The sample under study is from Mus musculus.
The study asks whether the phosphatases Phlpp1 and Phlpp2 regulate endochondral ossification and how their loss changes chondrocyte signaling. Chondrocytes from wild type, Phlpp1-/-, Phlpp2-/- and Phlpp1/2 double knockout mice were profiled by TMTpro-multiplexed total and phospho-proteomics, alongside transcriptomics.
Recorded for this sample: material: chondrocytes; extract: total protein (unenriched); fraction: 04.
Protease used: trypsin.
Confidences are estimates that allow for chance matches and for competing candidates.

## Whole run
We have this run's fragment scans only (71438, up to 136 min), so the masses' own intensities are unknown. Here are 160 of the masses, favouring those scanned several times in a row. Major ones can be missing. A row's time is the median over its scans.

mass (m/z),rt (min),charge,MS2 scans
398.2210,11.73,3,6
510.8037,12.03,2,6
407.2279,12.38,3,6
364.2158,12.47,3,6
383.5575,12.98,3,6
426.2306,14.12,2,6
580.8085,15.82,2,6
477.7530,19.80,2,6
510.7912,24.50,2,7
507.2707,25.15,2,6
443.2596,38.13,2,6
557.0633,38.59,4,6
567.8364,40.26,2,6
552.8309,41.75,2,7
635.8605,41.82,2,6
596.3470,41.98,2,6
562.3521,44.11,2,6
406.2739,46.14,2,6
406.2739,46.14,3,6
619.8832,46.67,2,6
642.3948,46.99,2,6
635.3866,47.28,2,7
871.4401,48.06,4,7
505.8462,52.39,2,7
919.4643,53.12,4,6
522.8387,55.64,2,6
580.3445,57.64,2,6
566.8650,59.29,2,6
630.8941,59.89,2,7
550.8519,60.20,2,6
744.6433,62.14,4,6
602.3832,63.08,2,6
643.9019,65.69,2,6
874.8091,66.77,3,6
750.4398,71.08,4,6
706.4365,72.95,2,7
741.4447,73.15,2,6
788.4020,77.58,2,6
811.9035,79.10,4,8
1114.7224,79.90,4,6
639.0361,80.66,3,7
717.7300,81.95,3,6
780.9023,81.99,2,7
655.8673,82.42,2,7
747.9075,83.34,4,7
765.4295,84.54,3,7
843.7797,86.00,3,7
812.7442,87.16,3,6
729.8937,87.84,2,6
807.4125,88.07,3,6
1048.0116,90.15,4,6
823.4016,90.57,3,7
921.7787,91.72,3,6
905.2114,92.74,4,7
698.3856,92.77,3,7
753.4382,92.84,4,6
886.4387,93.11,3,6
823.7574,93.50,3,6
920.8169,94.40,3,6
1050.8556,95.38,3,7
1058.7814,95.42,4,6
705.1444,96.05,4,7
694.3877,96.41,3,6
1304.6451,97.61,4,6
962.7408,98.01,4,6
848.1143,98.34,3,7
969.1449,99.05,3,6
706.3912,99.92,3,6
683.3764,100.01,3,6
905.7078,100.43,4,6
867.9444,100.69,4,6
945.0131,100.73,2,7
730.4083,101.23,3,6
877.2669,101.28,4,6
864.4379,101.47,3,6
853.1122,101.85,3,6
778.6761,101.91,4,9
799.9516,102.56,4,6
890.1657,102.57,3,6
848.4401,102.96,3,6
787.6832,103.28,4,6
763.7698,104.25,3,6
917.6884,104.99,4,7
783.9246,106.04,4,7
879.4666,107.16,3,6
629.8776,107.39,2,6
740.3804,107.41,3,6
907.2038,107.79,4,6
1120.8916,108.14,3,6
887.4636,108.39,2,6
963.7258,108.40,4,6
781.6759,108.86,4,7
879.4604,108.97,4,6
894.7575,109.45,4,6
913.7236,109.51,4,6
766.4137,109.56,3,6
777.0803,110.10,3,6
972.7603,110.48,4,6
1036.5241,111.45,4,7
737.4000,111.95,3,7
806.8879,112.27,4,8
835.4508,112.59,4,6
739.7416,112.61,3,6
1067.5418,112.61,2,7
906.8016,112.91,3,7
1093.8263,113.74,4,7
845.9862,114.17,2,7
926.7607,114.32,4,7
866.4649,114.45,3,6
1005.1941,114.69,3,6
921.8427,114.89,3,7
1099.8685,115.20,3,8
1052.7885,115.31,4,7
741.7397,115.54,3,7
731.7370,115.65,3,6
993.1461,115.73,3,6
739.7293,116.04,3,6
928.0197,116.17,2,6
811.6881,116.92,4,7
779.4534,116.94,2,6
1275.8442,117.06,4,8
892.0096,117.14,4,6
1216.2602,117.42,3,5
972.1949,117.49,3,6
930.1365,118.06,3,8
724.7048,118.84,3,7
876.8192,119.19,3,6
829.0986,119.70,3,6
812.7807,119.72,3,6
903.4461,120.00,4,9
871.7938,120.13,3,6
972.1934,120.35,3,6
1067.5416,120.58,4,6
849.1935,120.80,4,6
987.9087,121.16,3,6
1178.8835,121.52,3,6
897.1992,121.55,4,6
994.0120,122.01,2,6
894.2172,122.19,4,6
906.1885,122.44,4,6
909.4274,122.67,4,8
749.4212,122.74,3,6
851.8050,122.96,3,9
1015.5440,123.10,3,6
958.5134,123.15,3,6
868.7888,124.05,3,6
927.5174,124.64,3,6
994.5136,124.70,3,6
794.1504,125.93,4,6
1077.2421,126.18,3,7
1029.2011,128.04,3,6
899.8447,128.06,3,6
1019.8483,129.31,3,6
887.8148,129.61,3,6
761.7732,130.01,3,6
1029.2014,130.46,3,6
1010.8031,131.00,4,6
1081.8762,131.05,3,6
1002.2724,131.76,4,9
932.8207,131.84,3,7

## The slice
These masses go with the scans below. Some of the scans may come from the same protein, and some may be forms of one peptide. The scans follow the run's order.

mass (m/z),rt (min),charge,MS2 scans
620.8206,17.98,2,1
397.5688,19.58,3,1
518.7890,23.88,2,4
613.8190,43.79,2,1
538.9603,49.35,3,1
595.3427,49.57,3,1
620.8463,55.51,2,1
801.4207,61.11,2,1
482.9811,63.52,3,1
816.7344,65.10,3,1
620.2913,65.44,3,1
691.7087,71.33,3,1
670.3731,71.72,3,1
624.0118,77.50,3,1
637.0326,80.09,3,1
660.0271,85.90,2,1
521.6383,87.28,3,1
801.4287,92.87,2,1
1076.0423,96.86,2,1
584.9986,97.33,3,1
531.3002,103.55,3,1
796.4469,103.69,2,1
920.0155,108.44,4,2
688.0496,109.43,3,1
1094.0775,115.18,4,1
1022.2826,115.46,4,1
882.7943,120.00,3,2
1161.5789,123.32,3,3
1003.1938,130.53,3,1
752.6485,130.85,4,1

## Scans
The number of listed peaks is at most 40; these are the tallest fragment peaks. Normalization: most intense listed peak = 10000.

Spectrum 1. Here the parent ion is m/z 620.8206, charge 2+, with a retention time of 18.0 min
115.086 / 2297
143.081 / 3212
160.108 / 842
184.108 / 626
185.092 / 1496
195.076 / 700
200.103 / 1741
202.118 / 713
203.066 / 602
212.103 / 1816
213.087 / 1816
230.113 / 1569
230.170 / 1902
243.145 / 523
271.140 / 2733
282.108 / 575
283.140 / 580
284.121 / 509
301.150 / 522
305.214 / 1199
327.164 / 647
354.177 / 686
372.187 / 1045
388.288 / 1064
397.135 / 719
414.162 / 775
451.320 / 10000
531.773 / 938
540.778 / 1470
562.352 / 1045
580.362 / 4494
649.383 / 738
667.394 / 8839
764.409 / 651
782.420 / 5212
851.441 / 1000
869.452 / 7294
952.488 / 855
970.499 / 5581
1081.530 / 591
Peptide: AAQTSDSEK[TMTpro]
Confidence: 99%
Alternative assignments: none in contention
Source protein: Transaldolase (Taldo1, Q93092)
Labelled peaks: 451.320 = y1, 667.394 = y3, 869.452 = y5, 970.499 = y6, 782.420 = y4, 580.362 = y2, 143.081 = b2, 271.140 = b3, 115.086 = a2, 212.103 = int. QT-H2O, 200.103 = int. AQ, 230.113 = int. QT, 540.778 = y7-H2O(2+), 305.214 = tag ion, 372.187 = b4, 562.352 = y2-H2O, 851.441 = y5-H2O, 952.488 = y6-H2O, 649.383 = y3-H2O, 202.118 = int. QT-CO, 354.177 = b4-H2O, 764.409 = y4-H2O, 203.066 = int. SD, 1081.530 = y7-NH3, 283.140 = int. AQT-H2O, 243.145 = a3, 301.150 = int. AQT

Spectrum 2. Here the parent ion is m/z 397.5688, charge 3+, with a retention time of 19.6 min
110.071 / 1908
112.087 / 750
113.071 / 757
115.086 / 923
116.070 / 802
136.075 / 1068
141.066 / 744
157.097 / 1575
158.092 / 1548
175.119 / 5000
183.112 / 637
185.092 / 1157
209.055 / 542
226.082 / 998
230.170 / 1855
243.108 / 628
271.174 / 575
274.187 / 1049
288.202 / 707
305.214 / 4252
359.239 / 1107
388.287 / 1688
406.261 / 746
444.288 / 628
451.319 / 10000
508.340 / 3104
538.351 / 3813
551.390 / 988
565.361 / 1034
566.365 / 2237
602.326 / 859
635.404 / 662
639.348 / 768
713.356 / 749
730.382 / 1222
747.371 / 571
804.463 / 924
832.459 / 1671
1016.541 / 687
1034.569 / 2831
Peptide: [TMTpro]-RQNEAIR
Confidence: 99%
Alternative assignments: none in contention
Source protein: Periphilin-1 (Pphln1, Q8K2H1)
Labelled peaks: 175.119 = y1, 305.214 = tag ion, 832.459 = b4, 158.092 = y1-NH3, 730.382 = y6, 359.239 = y3, 804.463 = a4, 602.326 = y5, 112.087 = imm(R-NH3), 713.356 = y6-NH3, 288.202 = y2, 271.174 = y2-NH3

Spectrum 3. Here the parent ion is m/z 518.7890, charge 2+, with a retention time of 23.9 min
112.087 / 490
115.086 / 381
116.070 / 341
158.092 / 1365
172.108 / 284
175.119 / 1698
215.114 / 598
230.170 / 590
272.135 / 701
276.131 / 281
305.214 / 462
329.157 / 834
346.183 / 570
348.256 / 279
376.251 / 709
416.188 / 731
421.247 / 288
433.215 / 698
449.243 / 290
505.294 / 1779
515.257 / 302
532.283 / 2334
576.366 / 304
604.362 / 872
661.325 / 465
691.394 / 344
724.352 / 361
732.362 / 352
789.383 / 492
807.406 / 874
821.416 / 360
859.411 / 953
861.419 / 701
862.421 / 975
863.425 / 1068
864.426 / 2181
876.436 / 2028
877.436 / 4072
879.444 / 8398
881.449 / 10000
Peptide: [TMTpro]-AEVSGGGR
Confidence: 99%
Alternative assignments: none in contention
Source protein: Large ribosomal subunit protein uL4m (Mrpl4, Q9DCU6)
Labelled peaks: 532.283 = y6, 505.294 = b2, 175.119 = y1, 158.092 = y1-NH3, 604.362 = b3, 329.157 = y4-NH3, 416.188 = y5-NH3, 376.251 = b1, 272.135 = y3-NH3, 433.215 = y5, 215.114 = y2-NH3, 346.183 = y4, 112.087 = imm(R-NH3), 661.325 = y7, 305.214 = tag ion, 691.394 = b4, 576.366 = a3, 515.257 = y6-NH3, 348.256 = a1

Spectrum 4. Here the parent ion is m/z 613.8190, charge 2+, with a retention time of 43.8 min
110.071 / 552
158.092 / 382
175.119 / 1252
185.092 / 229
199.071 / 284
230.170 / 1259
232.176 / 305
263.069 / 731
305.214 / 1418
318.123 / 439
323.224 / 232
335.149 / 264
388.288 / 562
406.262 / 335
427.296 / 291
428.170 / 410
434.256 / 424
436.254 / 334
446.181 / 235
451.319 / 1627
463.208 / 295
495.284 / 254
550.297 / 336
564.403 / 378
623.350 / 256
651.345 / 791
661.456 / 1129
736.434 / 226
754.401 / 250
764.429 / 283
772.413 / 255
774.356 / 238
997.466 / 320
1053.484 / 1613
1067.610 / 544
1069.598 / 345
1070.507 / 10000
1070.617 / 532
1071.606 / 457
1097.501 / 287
Peptide: [TMTpro]-MNTIQC[Carbamidomethyl]R
Confidence: 99%
Alternative assignments: none in contention
Source protein: HEAT repeat-containing protein 3 (Heatr3, Q8BQM4)
Labelled peaks: 305.214 = tag ion, 175.119 = y1, 651.345 = b3, 318.123 = y2-NH3, 158.092 = y1-NH3, 550.297 = b2, 436.254 = b1, 463.208 = y3, 764.429 = b4, 335.149 = y2, 623.350 = a3, 774.356 = y6-NH3, 446.181 = y3-NH3, 736.434 = a4

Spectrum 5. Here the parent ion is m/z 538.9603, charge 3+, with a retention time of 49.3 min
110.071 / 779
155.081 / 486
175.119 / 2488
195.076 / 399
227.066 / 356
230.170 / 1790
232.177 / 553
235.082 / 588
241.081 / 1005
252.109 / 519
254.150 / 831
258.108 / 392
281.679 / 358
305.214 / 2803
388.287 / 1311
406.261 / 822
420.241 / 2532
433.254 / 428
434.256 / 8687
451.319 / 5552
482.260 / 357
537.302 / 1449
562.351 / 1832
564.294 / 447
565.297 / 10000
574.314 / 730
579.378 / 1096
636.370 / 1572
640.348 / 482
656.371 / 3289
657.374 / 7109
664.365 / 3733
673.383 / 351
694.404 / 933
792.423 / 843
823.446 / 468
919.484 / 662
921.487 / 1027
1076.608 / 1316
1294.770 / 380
Peptide: [TMTpro]-EMVQEDQK[TMTpro]
Confidence: 99%
Alternative assignments: none in contention
Source protein: ADP-ribosylation factor-binding protein GGA1 (Gga1, Q8R0H9)
Labelled peaks: 565.297 = b2, 434.256 = b1, 451.319 = y1, 664.365 = b3, 305.214 = tag ion, 562.351 = y2-NH3, 636.370 = a3, 537.302 = a2, 579.378 = y2, 694.404 = y3, 792.423 = b4, 406.261 = a1, 823.446 = y4, 258.108 = int. QE, 281.679 = y2-NH3(2+)

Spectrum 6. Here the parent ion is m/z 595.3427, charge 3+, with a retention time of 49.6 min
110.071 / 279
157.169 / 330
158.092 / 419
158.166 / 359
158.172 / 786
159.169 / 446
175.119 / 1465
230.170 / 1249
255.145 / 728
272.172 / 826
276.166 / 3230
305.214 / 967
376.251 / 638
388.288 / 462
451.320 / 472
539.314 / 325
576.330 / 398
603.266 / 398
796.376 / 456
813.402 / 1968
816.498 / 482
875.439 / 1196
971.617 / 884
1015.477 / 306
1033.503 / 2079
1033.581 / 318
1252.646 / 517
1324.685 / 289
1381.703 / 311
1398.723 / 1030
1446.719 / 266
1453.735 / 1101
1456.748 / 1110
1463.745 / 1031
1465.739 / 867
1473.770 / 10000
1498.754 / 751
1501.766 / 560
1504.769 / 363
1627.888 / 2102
Peptide: [TMTpro]-AYK[TMTpro]PIGNC[Carbamidomethyl]PR
Confidence: 99%
Alternative assignments: none in contention
Source protein: Transmembrane glycoprotein NMB (Gpnmb, Q99P91)
Labelled peaks: 813.402 = y7, 175.119 = y1, 305.214 = tag ion, 971.617 = b3, 272.172 = y2, 255.145 = y2-NH3, 376.251 = b1, 796.376 = y7-NH3, 158.092 = y1-NH3, 603.266 = y5, 539.314 = b2

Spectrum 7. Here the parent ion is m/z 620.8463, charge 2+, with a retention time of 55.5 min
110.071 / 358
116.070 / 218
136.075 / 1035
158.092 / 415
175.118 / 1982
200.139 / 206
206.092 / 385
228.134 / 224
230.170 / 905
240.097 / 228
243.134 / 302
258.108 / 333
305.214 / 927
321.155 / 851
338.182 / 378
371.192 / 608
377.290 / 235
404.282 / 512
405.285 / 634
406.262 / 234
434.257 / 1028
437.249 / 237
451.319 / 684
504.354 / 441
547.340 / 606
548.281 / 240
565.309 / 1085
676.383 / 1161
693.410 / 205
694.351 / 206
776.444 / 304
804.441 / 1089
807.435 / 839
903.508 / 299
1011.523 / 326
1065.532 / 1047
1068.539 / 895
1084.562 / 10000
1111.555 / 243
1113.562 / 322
Peptide: [TMTpro]-EIEQVYR
Confidence: 99%
Alternative assignments: none in contention
Source protein: Periphilin-1 (Pphln1, Q8K2H1)
Labelled peaks: 175.118 = y1, 676.383 = b3, 804.441 = b4, 565.309 = y4, 136.075 = imm(Y), 434.257 = b1, 305.214 = tag ion, 321.155 = y2-NH3, 807.435 = y6, 371.192 = int. IEQ, 547.340 = b2, 158.092 = y1-NH3, 338.182 = y2, 776.444 = a4, 903.508 = b5, 548.281 = y4-NH3, 437.249 = y3, 406.262 = a1, 694.351 = y5

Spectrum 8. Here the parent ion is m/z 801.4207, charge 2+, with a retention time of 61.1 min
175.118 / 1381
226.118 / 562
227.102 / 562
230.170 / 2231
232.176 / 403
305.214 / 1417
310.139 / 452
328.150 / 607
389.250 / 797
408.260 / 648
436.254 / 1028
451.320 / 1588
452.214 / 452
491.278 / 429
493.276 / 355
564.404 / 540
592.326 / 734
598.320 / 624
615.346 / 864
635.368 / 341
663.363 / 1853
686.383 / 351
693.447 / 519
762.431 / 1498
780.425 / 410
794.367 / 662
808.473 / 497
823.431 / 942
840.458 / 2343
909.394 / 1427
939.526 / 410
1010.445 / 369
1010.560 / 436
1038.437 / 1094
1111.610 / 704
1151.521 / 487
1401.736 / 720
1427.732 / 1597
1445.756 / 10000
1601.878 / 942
Peptide: [TMTpro]-MGGEDDELK[TMTpro]
Confidence: 99%
Alternative assignments: none in contention
Source protein: Nuclear inhibitor of protein phosphatase 1 (Ppp1r8, Q8R3G1)
Labelled peaks: 451.320 = y1, 909.394 = b6, 305.214 = tag ion, 1038.437 = b7, 436.254 = b1, 794.367 = b5, 408.260 = a1, 564.404 = y2, 693.447 = y3, 808.473 = y4, 1151.521 = b8, 1010.445 = a7, 493.276 = b2
Likely also present: [TMTpro]-GETAVPGAPETLR, charge 2, m/z 801.44; its peaks: 175.118 = y1, 389.250 = y3, 491.278 = b2, 592.326 = b3, 615.346 = y5, 663.363 = b4, 686.383 = y6, 762.431 = b5, 840.458 = y8, 939.526 = y9, 1010.560 = y10, 1111.610 = y11

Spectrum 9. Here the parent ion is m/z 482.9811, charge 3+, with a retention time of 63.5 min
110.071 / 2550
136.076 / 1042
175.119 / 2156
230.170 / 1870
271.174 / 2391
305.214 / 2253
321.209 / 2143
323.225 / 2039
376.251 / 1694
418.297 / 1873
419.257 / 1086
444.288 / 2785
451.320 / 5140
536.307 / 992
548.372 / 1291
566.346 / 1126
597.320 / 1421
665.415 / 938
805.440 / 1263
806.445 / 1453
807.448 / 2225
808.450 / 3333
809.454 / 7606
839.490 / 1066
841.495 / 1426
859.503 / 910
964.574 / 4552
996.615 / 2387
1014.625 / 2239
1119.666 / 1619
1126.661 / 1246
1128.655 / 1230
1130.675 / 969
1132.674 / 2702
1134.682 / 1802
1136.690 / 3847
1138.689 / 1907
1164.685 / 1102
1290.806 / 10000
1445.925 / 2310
Peptide: [TMTpro]-RPPLLDK[TMTpro]
Confidence: 85%
Alternative assignments: none in contention
Source protein: Periphilin-1 (Pphln1, Q8K2H1)
Labelled peaks: 451.320 = y1, 271.174 = b2-NH3(2+), 996.615 = b6, 305.214 = tag ion, 566.346 = y2

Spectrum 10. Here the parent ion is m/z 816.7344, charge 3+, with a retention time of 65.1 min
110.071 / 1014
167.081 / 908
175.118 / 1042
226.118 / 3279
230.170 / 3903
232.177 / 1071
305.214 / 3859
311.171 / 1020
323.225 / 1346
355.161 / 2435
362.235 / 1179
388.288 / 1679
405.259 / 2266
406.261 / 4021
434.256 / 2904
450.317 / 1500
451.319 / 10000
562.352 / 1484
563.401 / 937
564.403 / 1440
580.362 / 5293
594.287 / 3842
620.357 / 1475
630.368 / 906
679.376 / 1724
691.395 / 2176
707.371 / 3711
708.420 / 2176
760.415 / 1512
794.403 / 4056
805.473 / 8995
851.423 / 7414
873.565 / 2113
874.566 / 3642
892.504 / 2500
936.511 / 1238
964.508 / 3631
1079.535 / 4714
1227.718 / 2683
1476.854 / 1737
Peptide: [TMTpro]-EC[Carbamidomethyl]LSGLDSNEM[Oxidation]SPQEK[TMTpro]
Confidence: 99%
Alternative assignments: none in contention
Source protein: HEAT repeat-containing protein 3 (Heatr3, Q8BQM4)
Labelled peaks: 451.319 = y1, 805.473 = y4, 851.423 = b5, 580.362 = y2, 1079.535 = b7, 794.403 = b4, 406.261 = a1, 305.214 = tag ion, 594.287 = b2, 707.371 = b3, 964.508 = b6, 226.118 = int. PQ, 434.256 = b1, 892.504 = y5, 355.161 = int. PQE, 691.395 = y3-NH3, 708.420 = y3, 679.376 = a3, 562.352 = y2-H2O, 936.511 = a6

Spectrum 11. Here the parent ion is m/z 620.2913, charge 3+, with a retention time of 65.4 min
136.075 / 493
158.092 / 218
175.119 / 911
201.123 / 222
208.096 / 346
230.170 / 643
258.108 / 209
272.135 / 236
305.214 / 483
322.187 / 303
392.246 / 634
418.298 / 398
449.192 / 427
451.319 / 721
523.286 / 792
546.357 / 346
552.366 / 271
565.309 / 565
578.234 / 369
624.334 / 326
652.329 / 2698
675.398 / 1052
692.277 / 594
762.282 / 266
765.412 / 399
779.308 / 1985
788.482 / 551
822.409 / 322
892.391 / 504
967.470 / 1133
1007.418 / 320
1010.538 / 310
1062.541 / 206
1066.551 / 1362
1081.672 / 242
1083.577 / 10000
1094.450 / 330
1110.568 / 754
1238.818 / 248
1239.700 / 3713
Peptide: [TMTpro]-SMELSDISNENC[Carbamidomethyl]R
Confidence: 99%
Alternative assignments: none in contention
Source protein: Transmembrane glycoprotein NMB (Gpnmb, Q99P91)
Labelled peaks: 652.329 = b3, 779.308 = y6, 967.470 = b6, 175.119 = y1, 523.286 = b2, 392.246 = b1, 692.277 = y5, 892.391 = y7, 305.214 = tag ion, 449.192 = y3, 765.412 = b4, 578.234 = y4, 1094.450 = y9, 624.334 = a3, 1007.418 = y8, 762.282 = y6-NH3, 158.092 = y1-NH3, 1062.541 = b7-H2O
Likely also present: [TMTpro]-LQEIYNR, charge 2, m/z 620.35; its peaks: 546.357 = b2, 565.309 = y4, 675.398 = b3, 788.482 = b4, 822.409 = y6

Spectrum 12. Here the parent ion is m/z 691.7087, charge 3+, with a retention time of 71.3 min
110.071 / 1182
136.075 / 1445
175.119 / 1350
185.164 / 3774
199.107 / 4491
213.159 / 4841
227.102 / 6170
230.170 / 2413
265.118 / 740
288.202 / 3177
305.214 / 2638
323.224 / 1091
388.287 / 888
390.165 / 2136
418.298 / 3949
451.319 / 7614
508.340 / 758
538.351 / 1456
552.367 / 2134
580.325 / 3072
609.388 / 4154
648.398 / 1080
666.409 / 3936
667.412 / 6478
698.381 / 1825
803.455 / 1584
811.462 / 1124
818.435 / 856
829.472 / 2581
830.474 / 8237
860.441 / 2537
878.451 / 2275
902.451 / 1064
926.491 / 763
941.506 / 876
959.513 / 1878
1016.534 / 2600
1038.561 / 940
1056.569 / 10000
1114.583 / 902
Peptide: [TMTpro]-TSSPNSVAVDIC[Carbamidomethyl]SK[TMTpro]
Confidence: 99%
Alternative assignments: none in contention
Source protein: HEAT repeat-containing protein 3 (Heatr3, Q8BQM4)
Labelled peaks: 451.319 = y1, 580.325 = b3, 305.214 = tag ion, 860.441 = b6-H2O, 878.451 = b6, 959.513 = b7-H2O, 698.381 = y3, 538.351 = y2, 811.462 = y4, 926.491 = y5

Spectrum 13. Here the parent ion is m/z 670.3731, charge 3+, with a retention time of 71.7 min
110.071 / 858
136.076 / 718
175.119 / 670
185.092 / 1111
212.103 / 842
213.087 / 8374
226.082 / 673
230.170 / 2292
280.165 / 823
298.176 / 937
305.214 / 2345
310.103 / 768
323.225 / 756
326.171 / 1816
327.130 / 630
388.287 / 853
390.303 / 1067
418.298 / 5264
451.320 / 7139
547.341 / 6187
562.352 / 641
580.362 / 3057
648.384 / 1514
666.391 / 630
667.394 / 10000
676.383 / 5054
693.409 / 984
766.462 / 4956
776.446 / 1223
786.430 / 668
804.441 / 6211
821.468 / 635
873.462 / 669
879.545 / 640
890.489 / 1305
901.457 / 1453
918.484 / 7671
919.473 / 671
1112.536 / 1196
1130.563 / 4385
Peptide: [TMTpro]-LEEQNPDIVSEK[TMTpro]
Confidence: 99%
Alternative assignments: none in contention
Source protein: Tyrosine-protein kinase JAK1 (Jak1, P52332)
Labelled peaks: 667.394 = y3, 213.087 = int. PD, 918.484 = b5, 451.320 = y1, 804.441 = b4, 547.341 = b2, 418.298 = b1, 676.383 = b3, 766.462 = y4, 1130.563 = b7, 580.362 = y2, 305.214 = tag ion, 326.171 = int. PDI, 648.384 = a3, 901.457 = b5-NH3, 890.489 = a5, 776.446 = a4, 185.092 = int. PD-CO, 390.303 = a1, 212.103 = int. NP, 786.430 = b4-H2O, 562.352 = y2-H2O, 879.545 = y5, 327.130 = int. NPD

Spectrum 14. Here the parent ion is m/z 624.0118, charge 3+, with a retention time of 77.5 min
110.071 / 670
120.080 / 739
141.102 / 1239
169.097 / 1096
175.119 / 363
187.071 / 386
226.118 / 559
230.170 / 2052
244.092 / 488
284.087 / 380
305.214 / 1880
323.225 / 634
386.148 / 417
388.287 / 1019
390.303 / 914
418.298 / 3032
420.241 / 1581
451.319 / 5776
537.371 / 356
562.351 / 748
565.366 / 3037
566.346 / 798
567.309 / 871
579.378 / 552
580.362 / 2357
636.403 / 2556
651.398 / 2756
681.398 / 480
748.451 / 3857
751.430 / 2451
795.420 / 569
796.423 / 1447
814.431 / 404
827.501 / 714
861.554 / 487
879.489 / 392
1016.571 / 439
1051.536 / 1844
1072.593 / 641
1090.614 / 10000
Peptide: [TMTpro]-LFADQGDAPAEK[TMTpro]
Confidence: 99%
Alternative assignments: none in contention
Source protein: Scm polycomb group protein like 2 (Scml2, B1AVB3)
Labelled peaks: 451.319 = y1, 748.451 = y4, 565.366 = b2, 418.298 = b1, 651.398 = y3, 636.403 = b3, 751.430 = b4, 580.362 = y2, 305.214 = tag ion, 1051.536 = b7, 141.102 = int. AP-CO, 169.097 = int. AP, 390.303 = a1, 562.351 = y2-H2O, 120.080 = imm(F), 244.092 = int. DQ, 879.489 = b5, 187.071 = int. AD, 537.371 = a2

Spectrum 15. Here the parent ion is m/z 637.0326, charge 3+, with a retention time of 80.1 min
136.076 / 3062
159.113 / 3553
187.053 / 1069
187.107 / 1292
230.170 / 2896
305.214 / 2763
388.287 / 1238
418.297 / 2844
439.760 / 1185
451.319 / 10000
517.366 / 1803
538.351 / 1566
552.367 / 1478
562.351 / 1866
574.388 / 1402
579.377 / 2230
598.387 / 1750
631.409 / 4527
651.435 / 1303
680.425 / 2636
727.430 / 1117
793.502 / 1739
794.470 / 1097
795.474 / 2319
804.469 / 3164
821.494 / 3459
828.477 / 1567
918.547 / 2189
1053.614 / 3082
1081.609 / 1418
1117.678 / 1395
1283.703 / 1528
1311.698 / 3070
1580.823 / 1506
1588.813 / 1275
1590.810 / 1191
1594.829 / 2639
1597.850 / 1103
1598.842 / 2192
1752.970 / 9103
Peptide: [TMTpro]-RVFNPYTEFK[TMTpro]
Confidence: 99%
Alternative assignments: none in contention
Source protein: EF-hand domain-containing protein D2 (Efhd2, Q9D8Y0)
Labelled peaks: 451.319 = y1, 821.494 = b4, 804.469 = b4-NH3, 1053.614 = a6, 1311.698 = b8, 136.076 = imm(Y), 305.214 = tag ion, 918.547 = b5, 598.387 = y2, 793.502 = a4, 828.477 = y4, 1283.703 = a8, 1081.609 = b6, 727.430 = y3

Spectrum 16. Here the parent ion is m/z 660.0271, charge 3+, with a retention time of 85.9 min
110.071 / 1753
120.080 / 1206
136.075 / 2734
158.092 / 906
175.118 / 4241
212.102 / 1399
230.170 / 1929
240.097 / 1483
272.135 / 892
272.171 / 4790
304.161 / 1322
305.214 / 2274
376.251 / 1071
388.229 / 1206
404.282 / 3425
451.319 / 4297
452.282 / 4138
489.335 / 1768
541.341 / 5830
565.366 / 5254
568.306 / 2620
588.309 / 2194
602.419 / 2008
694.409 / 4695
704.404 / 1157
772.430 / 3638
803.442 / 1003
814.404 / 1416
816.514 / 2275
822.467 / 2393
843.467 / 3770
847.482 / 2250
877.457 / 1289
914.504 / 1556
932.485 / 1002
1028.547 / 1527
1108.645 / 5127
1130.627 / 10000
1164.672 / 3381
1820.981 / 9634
Peptide: [TMTpro]-FLEQQNAALAAEVNR
Confidence: 99%
Alternative assignments: none in contention
Source protein: Desmin (Des, P31001)
Labelled peaks: 565.366 = b2, 694.409 = b3, 175.118 = y1, 452.282 = b1, 843.467 = y8, 772.430 = y7, 822.467 = b4, 305.214 = tag ion, 588.309 = y5, 914.504 = y9, 1028.547 = y10, 120.080 = imm(F), 388.229 = y3, 158.092 = y1-NH3, 272.135 = y2-NH3

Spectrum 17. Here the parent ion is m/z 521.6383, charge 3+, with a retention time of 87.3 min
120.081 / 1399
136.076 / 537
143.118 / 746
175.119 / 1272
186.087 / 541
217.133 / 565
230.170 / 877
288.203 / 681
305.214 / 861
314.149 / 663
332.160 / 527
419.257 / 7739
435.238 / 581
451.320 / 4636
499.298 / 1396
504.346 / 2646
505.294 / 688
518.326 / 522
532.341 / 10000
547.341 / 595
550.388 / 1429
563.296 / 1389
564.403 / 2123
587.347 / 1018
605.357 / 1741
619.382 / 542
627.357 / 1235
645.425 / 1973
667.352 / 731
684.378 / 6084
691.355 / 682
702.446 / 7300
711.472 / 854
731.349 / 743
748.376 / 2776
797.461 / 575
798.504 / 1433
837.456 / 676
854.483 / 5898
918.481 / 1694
Peptide: [TMTpro]-NLLGLGQQM[Oxidation]LR
Confidence: 99%
Alternative assignments: none in contention
Source protein: High affinity cationic amino acid transporter 1 (Slc7a1, Q09143)
Labelled peaks: 532.341 = b2, 419.257 = b1, 702.446 = b4, 684.378 = y6-CH4SO, 854.483 = y8-CH4SO, 748.376 = y6, 504.346 = a2, 645.425 = b3, 918.481 = y8, 798.504 = b5-NH3, 499.298 = y4-CH4SO, 563.296 = y4, 175.119 = y1, 627.357 = y5-CH4SO, 305.214 = tag ion, 731.349 = y6-NH3, 691.355 = y5, 288.203 = y2, 435.238 = y3, 797.461 = y7-CH4SO, 186.087 = int. GQ

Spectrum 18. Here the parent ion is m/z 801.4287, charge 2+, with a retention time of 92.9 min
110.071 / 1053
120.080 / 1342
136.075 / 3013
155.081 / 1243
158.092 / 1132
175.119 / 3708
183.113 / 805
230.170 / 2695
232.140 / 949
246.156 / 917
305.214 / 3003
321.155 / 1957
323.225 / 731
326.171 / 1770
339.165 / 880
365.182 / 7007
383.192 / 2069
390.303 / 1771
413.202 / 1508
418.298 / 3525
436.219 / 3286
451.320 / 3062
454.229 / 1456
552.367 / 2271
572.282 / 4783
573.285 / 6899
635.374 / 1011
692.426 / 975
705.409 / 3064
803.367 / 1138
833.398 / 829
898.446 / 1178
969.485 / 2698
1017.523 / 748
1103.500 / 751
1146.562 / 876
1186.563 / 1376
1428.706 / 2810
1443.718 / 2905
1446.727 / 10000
Peptide: [TMTpro]-LSEAPLDSFYR
Confidence: 90%
Alternative assignments: none in contention
Source protein: UDP-glucose:glycoprotein glucosyltransferase 1 (Uggt2, E9Q4X2)
Labelled peaks: 572.282 = y4, 175.119 = y1, 418.298 = b1, 705.409 = b4, 136.075 = imm(Y), 305.214 = tag ion, 321.155 = y2-NH3, 390.303 = a1, 326.171 = int. PLD, 413.202 = int. PLDS, 120.080 = imm(F), 158.092 = y1-NH3

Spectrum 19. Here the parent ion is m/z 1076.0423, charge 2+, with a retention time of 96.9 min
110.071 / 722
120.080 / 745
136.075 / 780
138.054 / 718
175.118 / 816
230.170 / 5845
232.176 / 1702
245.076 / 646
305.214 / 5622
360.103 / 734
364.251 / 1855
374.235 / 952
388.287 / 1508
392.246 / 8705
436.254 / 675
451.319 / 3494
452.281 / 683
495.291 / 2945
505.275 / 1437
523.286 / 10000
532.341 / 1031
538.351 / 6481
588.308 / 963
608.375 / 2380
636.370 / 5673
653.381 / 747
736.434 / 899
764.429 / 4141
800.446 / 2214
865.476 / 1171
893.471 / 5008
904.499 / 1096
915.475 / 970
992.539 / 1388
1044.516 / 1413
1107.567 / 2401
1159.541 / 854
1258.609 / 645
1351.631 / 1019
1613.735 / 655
Peptide: [TMTpro]-SMIQEVDEDFDSK[TMTpro]
Confidence: 99%
Alternative assignments: none in contention
Source protein: EF-hand domain-containing protein D2 (Efhd2, Q9D8Y0)
Labelled peaks: 523.286 = b2, 392.246 = b1, 538.351 = y2, 636.370 = b3, 305.214 = tag ion, 893.471 = b5, 764.429 = b4, 451.319 = y1, 495.291 = a2, 1107.567 = b7, 608.375 = a3, 800.446 = y4, 364.251 = a1, 505.275 = b2-H2O, 1044.516 = y6, 992.539 = b6, 865.476 = a5, 1351.631 = b9, 915.475 = y5, 736.434 = a4, 1159.541 = y7, 653.381 = y3, 120.080 = imm(F), 360.103 = int. DED, 1613.735 = b11, 245.076 = int. DE, 1258.609 = y8

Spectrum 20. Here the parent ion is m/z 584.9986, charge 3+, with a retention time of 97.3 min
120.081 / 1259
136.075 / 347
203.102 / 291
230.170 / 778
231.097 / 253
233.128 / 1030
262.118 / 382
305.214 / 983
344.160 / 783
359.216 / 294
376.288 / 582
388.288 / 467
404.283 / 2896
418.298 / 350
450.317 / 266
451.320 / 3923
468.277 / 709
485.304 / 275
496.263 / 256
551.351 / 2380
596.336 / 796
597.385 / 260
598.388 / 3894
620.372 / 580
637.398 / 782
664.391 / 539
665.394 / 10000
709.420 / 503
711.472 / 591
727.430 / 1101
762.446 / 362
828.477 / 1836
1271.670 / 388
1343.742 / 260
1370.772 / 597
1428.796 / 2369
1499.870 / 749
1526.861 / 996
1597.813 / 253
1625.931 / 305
Relative to scan 15, the neutral mass is about 156.10 Da lighter. Recurring here: that scan's y1, y2, y3 and y4. Moved by the same mass: that scan's b4 to 665.394 (b3 here), b5 to 762.446 (b4 here).
Peptide: [TMTpro]-VFNPYTEFK[TMTpro]
Confidence: 99%
Alternative assignments: none in contention
Source protein: EF-hand domain-containing protein D2 (Efhd2, Q9D8Y0)
Labelled peaks: 665.394 = b3, 451.320 = y1, 598.388 = y2, 404.283 = b1, 551.351 = b2, 828.477 = y4, 120.081 = imm(F), 727.430 = y3, 305.214 = tag ion, 637.398 = a3, 376.288 = a1, 709.420 = y3-H2O, 262.118 = int. FN, 762.446 = b4, 136.075 = imm(Y), 203.102 = int. TE-CO, 231.097 = int. TE

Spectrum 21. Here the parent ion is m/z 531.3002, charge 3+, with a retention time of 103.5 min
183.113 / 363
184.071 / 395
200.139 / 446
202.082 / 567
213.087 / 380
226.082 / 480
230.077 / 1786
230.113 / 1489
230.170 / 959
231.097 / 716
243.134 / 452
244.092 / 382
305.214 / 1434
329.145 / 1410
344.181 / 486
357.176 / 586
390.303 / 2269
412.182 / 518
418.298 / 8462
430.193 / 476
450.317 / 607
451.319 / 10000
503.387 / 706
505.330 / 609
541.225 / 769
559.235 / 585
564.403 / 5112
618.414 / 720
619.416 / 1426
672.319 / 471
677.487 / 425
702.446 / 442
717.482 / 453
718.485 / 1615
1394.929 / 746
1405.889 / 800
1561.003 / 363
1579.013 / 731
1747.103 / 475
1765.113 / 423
Peptide: NDVTELENLIK[TMTpro]
Confidence: 99%
Alternative assignments: none in contention
Source protein: Swi5-dependent recombination DNA repair protein 1 homolog (Sfr1, Q8BP27)
Labelled peaks: 451.319 = y1, 564.403 = y2, 230.077 = b2, 305.214 = tag ion, 329.145 = b3, 541.225 = b5-H2O, 231.097 = int. TE, 357.176 = int. LEN, 559.235 = b5, 202.082 = a2, 412.182 = b4-H2O, 344.181 = int. TEL, 226.082 = int. EN-H2O, 430.193 = b4, 672.319 = b6, 243.134 = int. EL, 677.487 = y3, 244.092 = int. EN, 213.087 = int. TE-H2O

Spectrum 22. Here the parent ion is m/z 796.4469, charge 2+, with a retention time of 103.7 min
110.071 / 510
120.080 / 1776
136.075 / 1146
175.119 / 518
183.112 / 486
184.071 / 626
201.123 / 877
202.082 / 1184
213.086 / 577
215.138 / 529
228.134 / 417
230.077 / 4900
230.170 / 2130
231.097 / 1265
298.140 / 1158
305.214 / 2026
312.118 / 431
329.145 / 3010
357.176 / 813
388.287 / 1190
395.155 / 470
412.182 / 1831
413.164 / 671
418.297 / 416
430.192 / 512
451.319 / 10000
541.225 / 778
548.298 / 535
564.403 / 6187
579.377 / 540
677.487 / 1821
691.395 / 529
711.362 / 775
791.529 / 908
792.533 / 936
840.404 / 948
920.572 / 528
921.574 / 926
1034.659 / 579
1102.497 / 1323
The same neutral mass as scan 21, in a different charge state and at about the same time. Recurring here: scan 21's b2, b3, b4, y1, y2 and y3.
Peptide: NDVTELENLIK[TMTpro]
Confidence: 99%
Alternative assignments: none in contention
Source protein: Swi5-dependent recombination DNA repair protein 1 homolog (Sfr1, Q8BP27)
Labelled peaks: 451.319 = y1, 564.403 = y2, 230.077 = b2, 329.145 = b3, 305.214 = tag ion, 412.182 = b4-H2O, 677.487 = y3, 231.097 = int. TE, 202.082 = a2, 791.529 = y4, 201.123 = int. VT, 357.176 = int. LEN, 541.225 = b5-H2O, 413.164 = b4-NH3, 213.086 = int. TE-H2O, 920.572 = y5, 430.192 = b4, 183.112 = int. VT-H2O, 312.118 = b3-NH3, 228.134 = int. NL

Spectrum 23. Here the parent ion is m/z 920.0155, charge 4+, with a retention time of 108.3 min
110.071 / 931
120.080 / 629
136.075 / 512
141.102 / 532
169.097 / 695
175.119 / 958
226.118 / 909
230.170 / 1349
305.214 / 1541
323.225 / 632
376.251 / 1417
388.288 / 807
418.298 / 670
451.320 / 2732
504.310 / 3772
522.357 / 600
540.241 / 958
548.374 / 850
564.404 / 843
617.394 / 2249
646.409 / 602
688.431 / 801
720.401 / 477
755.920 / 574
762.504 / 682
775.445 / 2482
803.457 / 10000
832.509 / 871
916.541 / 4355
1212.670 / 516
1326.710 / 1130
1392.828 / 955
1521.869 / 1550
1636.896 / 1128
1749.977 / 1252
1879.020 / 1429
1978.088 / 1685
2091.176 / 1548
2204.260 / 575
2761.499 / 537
Peptide: [TMTpro]-AQIADLPAGSSGTILVELDEGQK[TMTpro]PYLVQR
Confidence: 99%
Alternative assignments: none in contention
Source protein: B-TFIID TATA-box binding protein associated factor 1 (Btaf1, E9QAE3)
Labelled peaks: 803.457 = b5, 916.541 = b6, 504.310 = b2, 775.445 = y6, 617.394 = b3, 1978.088 = y14, 1521.869 = y10, 2091.176 = y15, 305.214 = tag ion, 1879.020 = y13, 376.251 = b1, 1749.977 = y12, 1636.896 = y11, 175.119 = y1, 1392.828 = y9, 226.118 = int. PAG, 688.431 = b4, 169.097 = int. PA, 2204.260 = y16, 2761.499 = y23, 141.102 = int. PA-CO, 136.075 = imm(Y)

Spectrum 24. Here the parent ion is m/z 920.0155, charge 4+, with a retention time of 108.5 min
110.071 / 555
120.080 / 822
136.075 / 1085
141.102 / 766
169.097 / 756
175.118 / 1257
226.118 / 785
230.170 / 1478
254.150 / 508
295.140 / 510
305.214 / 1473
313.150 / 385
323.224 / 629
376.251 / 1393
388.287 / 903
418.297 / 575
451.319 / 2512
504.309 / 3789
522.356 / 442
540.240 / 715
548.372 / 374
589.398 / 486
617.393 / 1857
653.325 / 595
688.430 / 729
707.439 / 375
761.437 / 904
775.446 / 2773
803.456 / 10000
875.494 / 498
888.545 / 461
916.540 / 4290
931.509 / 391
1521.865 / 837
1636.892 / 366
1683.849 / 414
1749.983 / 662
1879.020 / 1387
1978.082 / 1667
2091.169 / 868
Same precursor as scan 23 and at about the same time. Recurring here: that scan's y1, y6, y10, y11, y12, y13, y14 and y15.
Peptide: [TMTpro]-AQIADLPAGSSGTILVELDEGQK[TMTpro]PYLVQR
Confidence: 99%
Alternative assignments: none in contention
Source protein: B-TFIID TATA-box binding protein associated factor 1 (Btaf1, E9QAE3)
Labelled peaks: 803.456 = b5, 916.540 = b6, 504.309 = b2, 775.446 = y6, 617.393 = b3, 1978.082 = y14, 305.214 = tag ion, 376.251 = b1, 1879.020 = y13, 175.118 = y1, 136.075 = imm(Y), 761.437 = y10(2+), 2091.169 = y15, 1521.865 = y10, 226.118 = int. PAG, 141.102 = int. PA-CO, 169.097 = int. PA, 688.430 = b4, 1749.983 = y12, 875.494 = y12(2+), 589.398 = a3, 888.545 = a6, 313.150 = int. PAGS, 1636.892 = y11

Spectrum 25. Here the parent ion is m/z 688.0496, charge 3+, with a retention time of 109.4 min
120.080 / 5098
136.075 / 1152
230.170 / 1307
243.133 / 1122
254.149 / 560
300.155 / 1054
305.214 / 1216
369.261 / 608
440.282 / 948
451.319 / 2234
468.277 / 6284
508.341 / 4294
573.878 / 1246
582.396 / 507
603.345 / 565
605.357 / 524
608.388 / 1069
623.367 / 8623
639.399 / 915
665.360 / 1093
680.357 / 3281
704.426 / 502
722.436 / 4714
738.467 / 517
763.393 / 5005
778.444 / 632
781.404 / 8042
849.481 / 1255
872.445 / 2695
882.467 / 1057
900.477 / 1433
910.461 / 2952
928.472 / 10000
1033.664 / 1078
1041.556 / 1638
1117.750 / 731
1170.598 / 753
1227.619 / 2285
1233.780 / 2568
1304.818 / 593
Peptide: [TMTpro]-YPDTFLEGIVN[Deamidated]GK[TMTpro]
Confidence: 99%
Alternative assignments: none in contention
Source protein: BTB/POZ domain-containing protein KCTD4 (Kctd4, Q9D7X1)
Labelled peaks: 928.472 = b5, 623.367 = y3, 781.404 = b4, 468.277 = b1, 120.080 = imm(F), 763.393 = b4-H2O, 722.436 = y4, 508.341 = y2, 680.357 = b3, 910.461 = b5-H2O, 1227.619 = b8, 451.319 = y1, 1041.556 = b6, 900.477 = a5, 305.214 = tag ion, 136.075 = imm(Y), 243.133 = int. LE, 300.155 = int. LEG, 440.282 = a1, 1170.598 = b7, 605.357 = y3-H2O, 704.426 = y4-H2O

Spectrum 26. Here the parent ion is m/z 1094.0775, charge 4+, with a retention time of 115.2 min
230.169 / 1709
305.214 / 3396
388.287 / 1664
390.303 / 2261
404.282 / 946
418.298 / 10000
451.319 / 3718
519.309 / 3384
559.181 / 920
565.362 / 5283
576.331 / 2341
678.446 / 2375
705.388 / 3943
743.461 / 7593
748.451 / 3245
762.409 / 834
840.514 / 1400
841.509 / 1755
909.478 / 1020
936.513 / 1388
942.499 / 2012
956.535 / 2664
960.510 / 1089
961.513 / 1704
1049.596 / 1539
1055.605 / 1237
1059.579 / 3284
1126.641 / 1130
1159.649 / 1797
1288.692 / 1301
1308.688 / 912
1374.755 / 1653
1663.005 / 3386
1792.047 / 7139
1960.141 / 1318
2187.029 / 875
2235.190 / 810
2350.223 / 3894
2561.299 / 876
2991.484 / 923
Peptide: no reliable match

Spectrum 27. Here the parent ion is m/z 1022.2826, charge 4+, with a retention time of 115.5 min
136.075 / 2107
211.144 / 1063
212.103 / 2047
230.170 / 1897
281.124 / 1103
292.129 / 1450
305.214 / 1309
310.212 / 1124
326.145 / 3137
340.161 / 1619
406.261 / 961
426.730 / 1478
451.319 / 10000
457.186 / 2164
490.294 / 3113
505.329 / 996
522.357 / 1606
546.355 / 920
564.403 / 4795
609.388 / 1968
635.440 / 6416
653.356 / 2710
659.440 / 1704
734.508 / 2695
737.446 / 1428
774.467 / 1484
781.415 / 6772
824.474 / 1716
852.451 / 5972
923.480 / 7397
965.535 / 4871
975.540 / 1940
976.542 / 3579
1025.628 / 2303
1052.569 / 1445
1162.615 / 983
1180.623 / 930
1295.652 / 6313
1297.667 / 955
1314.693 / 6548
Peptide: [TMTpro]-GQYQALSQDPNSLSNLDQDLPNNMIYQVAIK[TMTpro]
Confidence: 90%
Alternative assignments: none in contention
Source protein: UDP-glucose:glycoprotein glucosyltransferase 1 (Uggt2, E9Q4X2)
Labelled peaks: 451.319 = y1, 781.415 = b4, 635.440 = y3, 1295.652 = b9, 852.451 = b5, 965.535 = b6, 564.403 = y2, 326.145 = int. PNN, 490.294 = b2, 653.356 = b3, 734.508 = y4, 1025.628 = y6, 457.186 = int. PNNM, 136.075 = imm(Y), 212.103 = int. PN, 292.129 = int. QY, 1052.569 = b7, 305.214 = tag ion, 211.144 = int. LP, 1162.615 = b8-H2O, 1180.623 = b8
Likely also present: [TMTpro]-QLIDSNPNQPLVILEMESGASAK[TMTpro], charge 3, m/z 1021.56; its peaks: 522.357 = y2, 546.355 = b2, 609.388 = y3, 659.440 = b3, 737.446 = y5, 774.467 = b4, 824.474 = y6, 975.540 = b6, 1314.693 = b9

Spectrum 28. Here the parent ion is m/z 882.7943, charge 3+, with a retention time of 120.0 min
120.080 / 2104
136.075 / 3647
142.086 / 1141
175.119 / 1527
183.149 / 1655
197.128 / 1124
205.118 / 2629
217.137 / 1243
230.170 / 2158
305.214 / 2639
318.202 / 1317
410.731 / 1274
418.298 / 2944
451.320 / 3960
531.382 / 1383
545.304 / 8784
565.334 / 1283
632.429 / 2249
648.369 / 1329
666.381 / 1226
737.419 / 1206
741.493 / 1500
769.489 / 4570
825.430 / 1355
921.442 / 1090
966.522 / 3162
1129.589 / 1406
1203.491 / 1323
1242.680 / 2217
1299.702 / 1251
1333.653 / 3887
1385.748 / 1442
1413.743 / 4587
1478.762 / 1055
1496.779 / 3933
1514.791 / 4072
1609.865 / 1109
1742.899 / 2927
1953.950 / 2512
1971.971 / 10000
Peptide: [TMTpro]-M[Oxidation]LTATQYIAPLMANFDPSVSR
Confidence: 99%
Alternative assignments: none in contention
Source protein: Plexin domain-containing protein 2 (Plxdc2, Q9DC11)
Labelled peaks: 545.304 = y5, 1333.653 = y12, 136.075 = imm(Y), 966.522 = b6, 305.214 = tag ion, 1242.680 = b8, 120.080 = imm(F), 175.119 = y1, 1129.589 = b7, 648.369 = b3-H2O, 565.334 = b2, 666.381 = b3, 737.419 = b4, 921.442 = y8

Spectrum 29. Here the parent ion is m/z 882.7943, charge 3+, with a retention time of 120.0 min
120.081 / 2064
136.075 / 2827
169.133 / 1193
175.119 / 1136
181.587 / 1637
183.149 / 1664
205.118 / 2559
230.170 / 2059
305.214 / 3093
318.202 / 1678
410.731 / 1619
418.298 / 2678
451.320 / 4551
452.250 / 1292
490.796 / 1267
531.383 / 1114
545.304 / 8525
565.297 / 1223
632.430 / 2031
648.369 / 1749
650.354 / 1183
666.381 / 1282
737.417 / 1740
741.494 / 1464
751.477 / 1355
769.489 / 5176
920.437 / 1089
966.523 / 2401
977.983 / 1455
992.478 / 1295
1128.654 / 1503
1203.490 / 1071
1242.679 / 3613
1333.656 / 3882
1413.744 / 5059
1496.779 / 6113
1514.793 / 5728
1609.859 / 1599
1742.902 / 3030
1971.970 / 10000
Same precursor as scan 28 and at about the same time. Shared peaks include scan 28's b3, b4, b6, b8, y1, y5 and y12.
Peptide: [TMTpro]-M[Oxidation]LTATQYIAPLMANFDPSVSR
Confidence: 90%
Alternative assignments: none in contention
Source protein: Plexin domain-containing protein 2 (Plxdc2, Q9DC11)
Labelled peaks: 545.304 = y5, 1333.656 = y12, 1242.679 = b8, 305.214 = tag ion, 136.075 = imm(Y), 966.523 = b6, 120.081 = imm(F), 648.369 = b3-H2O, 737.417 = b4, 992.478 = y9, 452.250 = b1, 666.381 = b3, 175.119 = y1

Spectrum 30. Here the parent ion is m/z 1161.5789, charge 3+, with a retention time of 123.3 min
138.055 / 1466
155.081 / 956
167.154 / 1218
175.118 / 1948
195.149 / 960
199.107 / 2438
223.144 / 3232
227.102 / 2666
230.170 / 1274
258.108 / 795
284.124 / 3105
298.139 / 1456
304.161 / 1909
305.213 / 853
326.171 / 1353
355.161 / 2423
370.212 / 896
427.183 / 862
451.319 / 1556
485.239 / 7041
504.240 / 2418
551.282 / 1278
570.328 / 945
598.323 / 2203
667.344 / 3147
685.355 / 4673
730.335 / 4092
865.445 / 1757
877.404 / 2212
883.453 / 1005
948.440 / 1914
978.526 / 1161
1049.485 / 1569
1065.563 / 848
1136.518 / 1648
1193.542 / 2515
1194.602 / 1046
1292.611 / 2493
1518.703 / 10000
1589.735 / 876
Peptide: no confident match

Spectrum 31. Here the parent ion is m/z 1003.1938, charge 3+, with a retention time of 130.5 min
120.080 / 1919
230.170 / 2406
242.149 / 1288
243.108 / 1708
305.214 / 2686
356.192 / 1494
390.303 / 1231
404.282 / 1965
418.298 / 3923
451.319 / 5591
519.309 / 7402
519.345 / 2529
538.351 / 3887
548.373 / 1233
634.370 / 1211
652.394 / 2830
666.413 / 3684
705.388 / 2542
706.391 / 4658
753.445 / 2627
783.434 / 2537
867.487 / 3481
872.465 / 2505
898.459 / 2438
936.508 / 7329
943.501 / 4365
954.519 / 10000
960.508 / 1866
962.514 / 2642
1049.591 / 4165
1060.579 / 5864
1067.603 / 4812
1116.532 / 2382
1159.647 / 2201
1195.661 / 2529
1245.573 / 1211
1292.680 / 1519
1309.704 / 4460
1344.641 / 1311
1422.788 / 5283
Peptide: [TMTpro]-ITFSNSLQNIAGIVESMDMNSK[TMTpro]
Confidence: 99%
Alternative assignments: none in contention
Source protein: UDP-glucose:glycoprotein glucosyltransferase 1 (Uggt2, E9Q4X2)
Labelled peaks: 954.519 = b6, 936.508 = b6-H2O, 451.319 = y1, 1422.788 = b10, 1067.603 = b7, 1309.704 = b9, 1049.591 = b7-H2O, 418.298 = b1, 538.351 = y2, 666.413 = b3, 867.487 = b5, 652.394 = y3, 305.214 = tag ion, 753.445 = b4, 783.434 = y4, 519.345 = b2, 1195.661 = b8, 898.459 = y5, 1116.532 = y7, 120.080 = imm(F), 243.108 = int. QN, 1292.680 = b9-NH3, 356.192 = int. LQN, 1344.641 = y9, 242.149 = int. LQ, 390.303 = a1, 1245.573 = y8

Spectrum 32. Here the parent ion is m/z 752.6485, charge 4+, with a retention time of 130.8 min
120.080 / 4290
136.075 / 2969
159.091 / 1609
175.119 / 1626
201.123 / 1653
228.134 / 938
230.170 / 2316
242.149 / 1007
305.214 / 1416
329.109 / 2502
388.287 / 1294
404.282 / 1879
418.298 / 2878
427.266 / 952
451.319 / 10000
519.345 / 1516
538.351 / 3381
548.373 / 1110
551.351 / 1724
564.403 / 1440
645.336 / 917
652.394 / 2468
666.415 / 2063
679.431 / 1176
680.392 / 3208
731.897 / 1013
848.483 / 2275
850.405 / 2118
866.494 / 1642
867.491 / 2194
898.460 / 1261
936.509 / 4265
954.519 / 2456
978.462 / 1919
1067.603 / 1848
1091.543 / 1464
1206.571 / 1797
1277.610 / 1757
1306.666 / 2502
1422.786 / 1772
The same neutral mass as scan 31, at another charge and at about the same time. The peaks in common include scan 31's b5, b6, b7, b10, y1, y2, y3 and y5.
Peptide: [TMTpro]-ITFSNSLQNIAGIVESMDMNSK[TMTpro]
Confidence: 99%
Alternative assignments: none in contention
Source protein: UDP-glucose:glycoprotein glucosyltransferase 1 (Uggt2, E9Q4X2)
Labelled peaks: 451.319 = y1, 120.080 = imm(F), 936.509 = b6-H2O, 538.351 = y2, 418.298 = b1, 652.394 = y3, 954.519 = b6, 867.491 = b5, 666.415 = b3, 1067.603 = b7, 1422.786 = b10, 201.123 = int. SL, 519.345 = b2, 305.214 = tag ion, 898.460 = y5, 242.149 = int. LQ, 228.134 = int. NI

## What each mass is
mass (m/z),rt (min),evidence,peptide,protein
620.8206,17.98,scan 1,AAQTSDSEK[TMTpro],Taldo1
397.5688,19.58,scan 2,[TMTpro]-RQNEAIR,Pphln1
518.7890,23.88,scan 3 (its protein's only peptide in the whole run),[TMTpro]-AEVSGGGR,Mrpl4 (rests on one peptide)
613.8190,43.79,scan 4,[TMTpro]-MNTIQC[Carbamidomethyl]R,Heatr3
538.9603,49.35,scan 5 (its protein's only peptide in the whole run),[TMTpro]-EMVQEDQK[TMTpro],Gga1 (rests on one peptide)
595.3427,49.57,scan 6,[TMTpro]-AYK[TMTpro]PIGNC[Carbamidomethyl]PR,Gpnmb
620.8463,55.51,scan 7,[TMTpro]-EIEQVYR,Pphln1
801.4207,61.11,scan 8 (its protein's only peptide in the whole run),[TMTpro]-MGGEDDELK[TMTpro],Ppp1r8 (rests on one peptide)
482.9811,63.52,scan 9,[TMTpro]-RPPLLDK[TMTpro],Pphln1
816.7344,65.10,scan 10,[TMTpro]-EC[Carbamidomethyl]LSGLDSNEM[Oxidation]SPQEK[TMTpro],Heatr3
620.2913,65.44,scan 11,[TMTpro]-SMELSDISNENC[Carbamidomethyl]R,Gpnmb
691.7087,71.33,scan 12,[TMTpro]-TSSPNSVAVDIC[Carbamidomethyl]SK[TMTpro],Heatr3
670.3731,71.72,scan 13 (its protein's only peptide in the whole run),[TMTpro]-LEEQNPDIVSEK[TMTpro],Jak1 (rests on one peptide)
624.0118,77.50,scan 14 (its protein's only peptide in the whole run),[TMTpro]-LFADQGDAPAEK[TMTpro],Scml2 (rests on one peptide)
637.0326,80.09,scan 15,[TMTpro]-RVFNPYTEFK[TMTpro],Efhd2
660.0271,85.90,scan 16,[TMTpro]-FLEQQNAALAAEVNR,Des
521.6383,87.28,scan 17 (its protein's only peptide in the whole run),[TMTpro]-NLLGLGQQM[Oxidation]LR,Slc7a1 (rests on one peptide)
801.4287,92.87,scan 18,[TMTpro]-LSEAPLDSFYR,Uggt2
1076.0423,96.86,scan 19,[TMTpro]-SMIQEVDEDFDSK[TMTpro],Efhd2
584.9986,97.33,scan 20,[TMTpro]-VFNPYTEFK[TMTpro],Efhd2
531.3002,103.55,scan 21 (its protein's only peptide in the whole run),NDVTELENLIK[TMTpro],Sfr1 (rests on one peptide)
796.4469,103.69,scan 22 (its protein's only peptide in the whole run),NDVTELENLIK[TMTpro],Sfr1 (rests on one peptide)
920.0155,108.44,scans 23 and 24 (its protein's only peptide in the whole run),[TMTpro]-AQIADLPAGSSGTILVELDEGQK[TMTpro]PYLVQR,Btaf1 (rests on one peptide)
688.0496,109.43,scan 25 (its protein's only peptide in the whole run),[TMTpro]-YPDTFLEGIVN[Deamidated]GK[TMTpro],Kctd4 (rests on one peptide)
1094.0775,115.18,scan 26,no label,-
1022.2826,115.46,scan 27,[TMTpro]-GQYQALSQDPNSLSNLDQDLPNNMIYQVAIK[TMTpro],Uggt2
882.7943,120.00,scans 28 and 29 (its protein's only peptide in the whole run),[TMTpro]-M[Oxidation]LTATQYIAPLMANFDPSVSR,Plxdc2 (rests on one peptide)
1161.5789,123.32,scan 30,no label,-
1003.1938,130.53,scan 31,[TMTpro]-ITFSNSLQNIAGIVESMDMNSK[TMTpro],Uggt2
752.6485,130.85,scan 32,[TMTpro]-ITFSNSLQNIAGIVESMDMNSK[TMTpro],Uggt2

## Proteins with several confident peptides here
- Scans 2, 7 and 9: 3 peptides of Periphilin-1 (Pphln1, Q8K2H1). These scans cover residues 37-43, 195-201 and 314-320 of its 381 residues.
- Scans 4, 10 and 12: 3 peptides of HEAT repeat-containing protein 3 (Heatr3, Q8BQM4). These scans cover residues 133-148, 434-447 and 458-464 of its 679 residues.
- Scans 6 and 11: 2 peptides of Transmembrane glycoprotein NMB (Gpnmb, Q99P91). These scans cover residues 362-374 and 528-537 of its 574 residues.
- Scans 15, 19 and 20: 3 peptides of EF-hand domain-containing protein D2 (Efhd2, Q9D8Y0). These scans cover residues 78-87 and 135-147 of its 240 residues.
- Scans 18, 27, 31 and 32: 3 peptides of UDP-glucose:glycoprotein glucosyltransferase 1 (Uggt2, E9Q4X2). These scans cover residues 887-908, 995-1005 and 1399-1429 of its 1504 residues.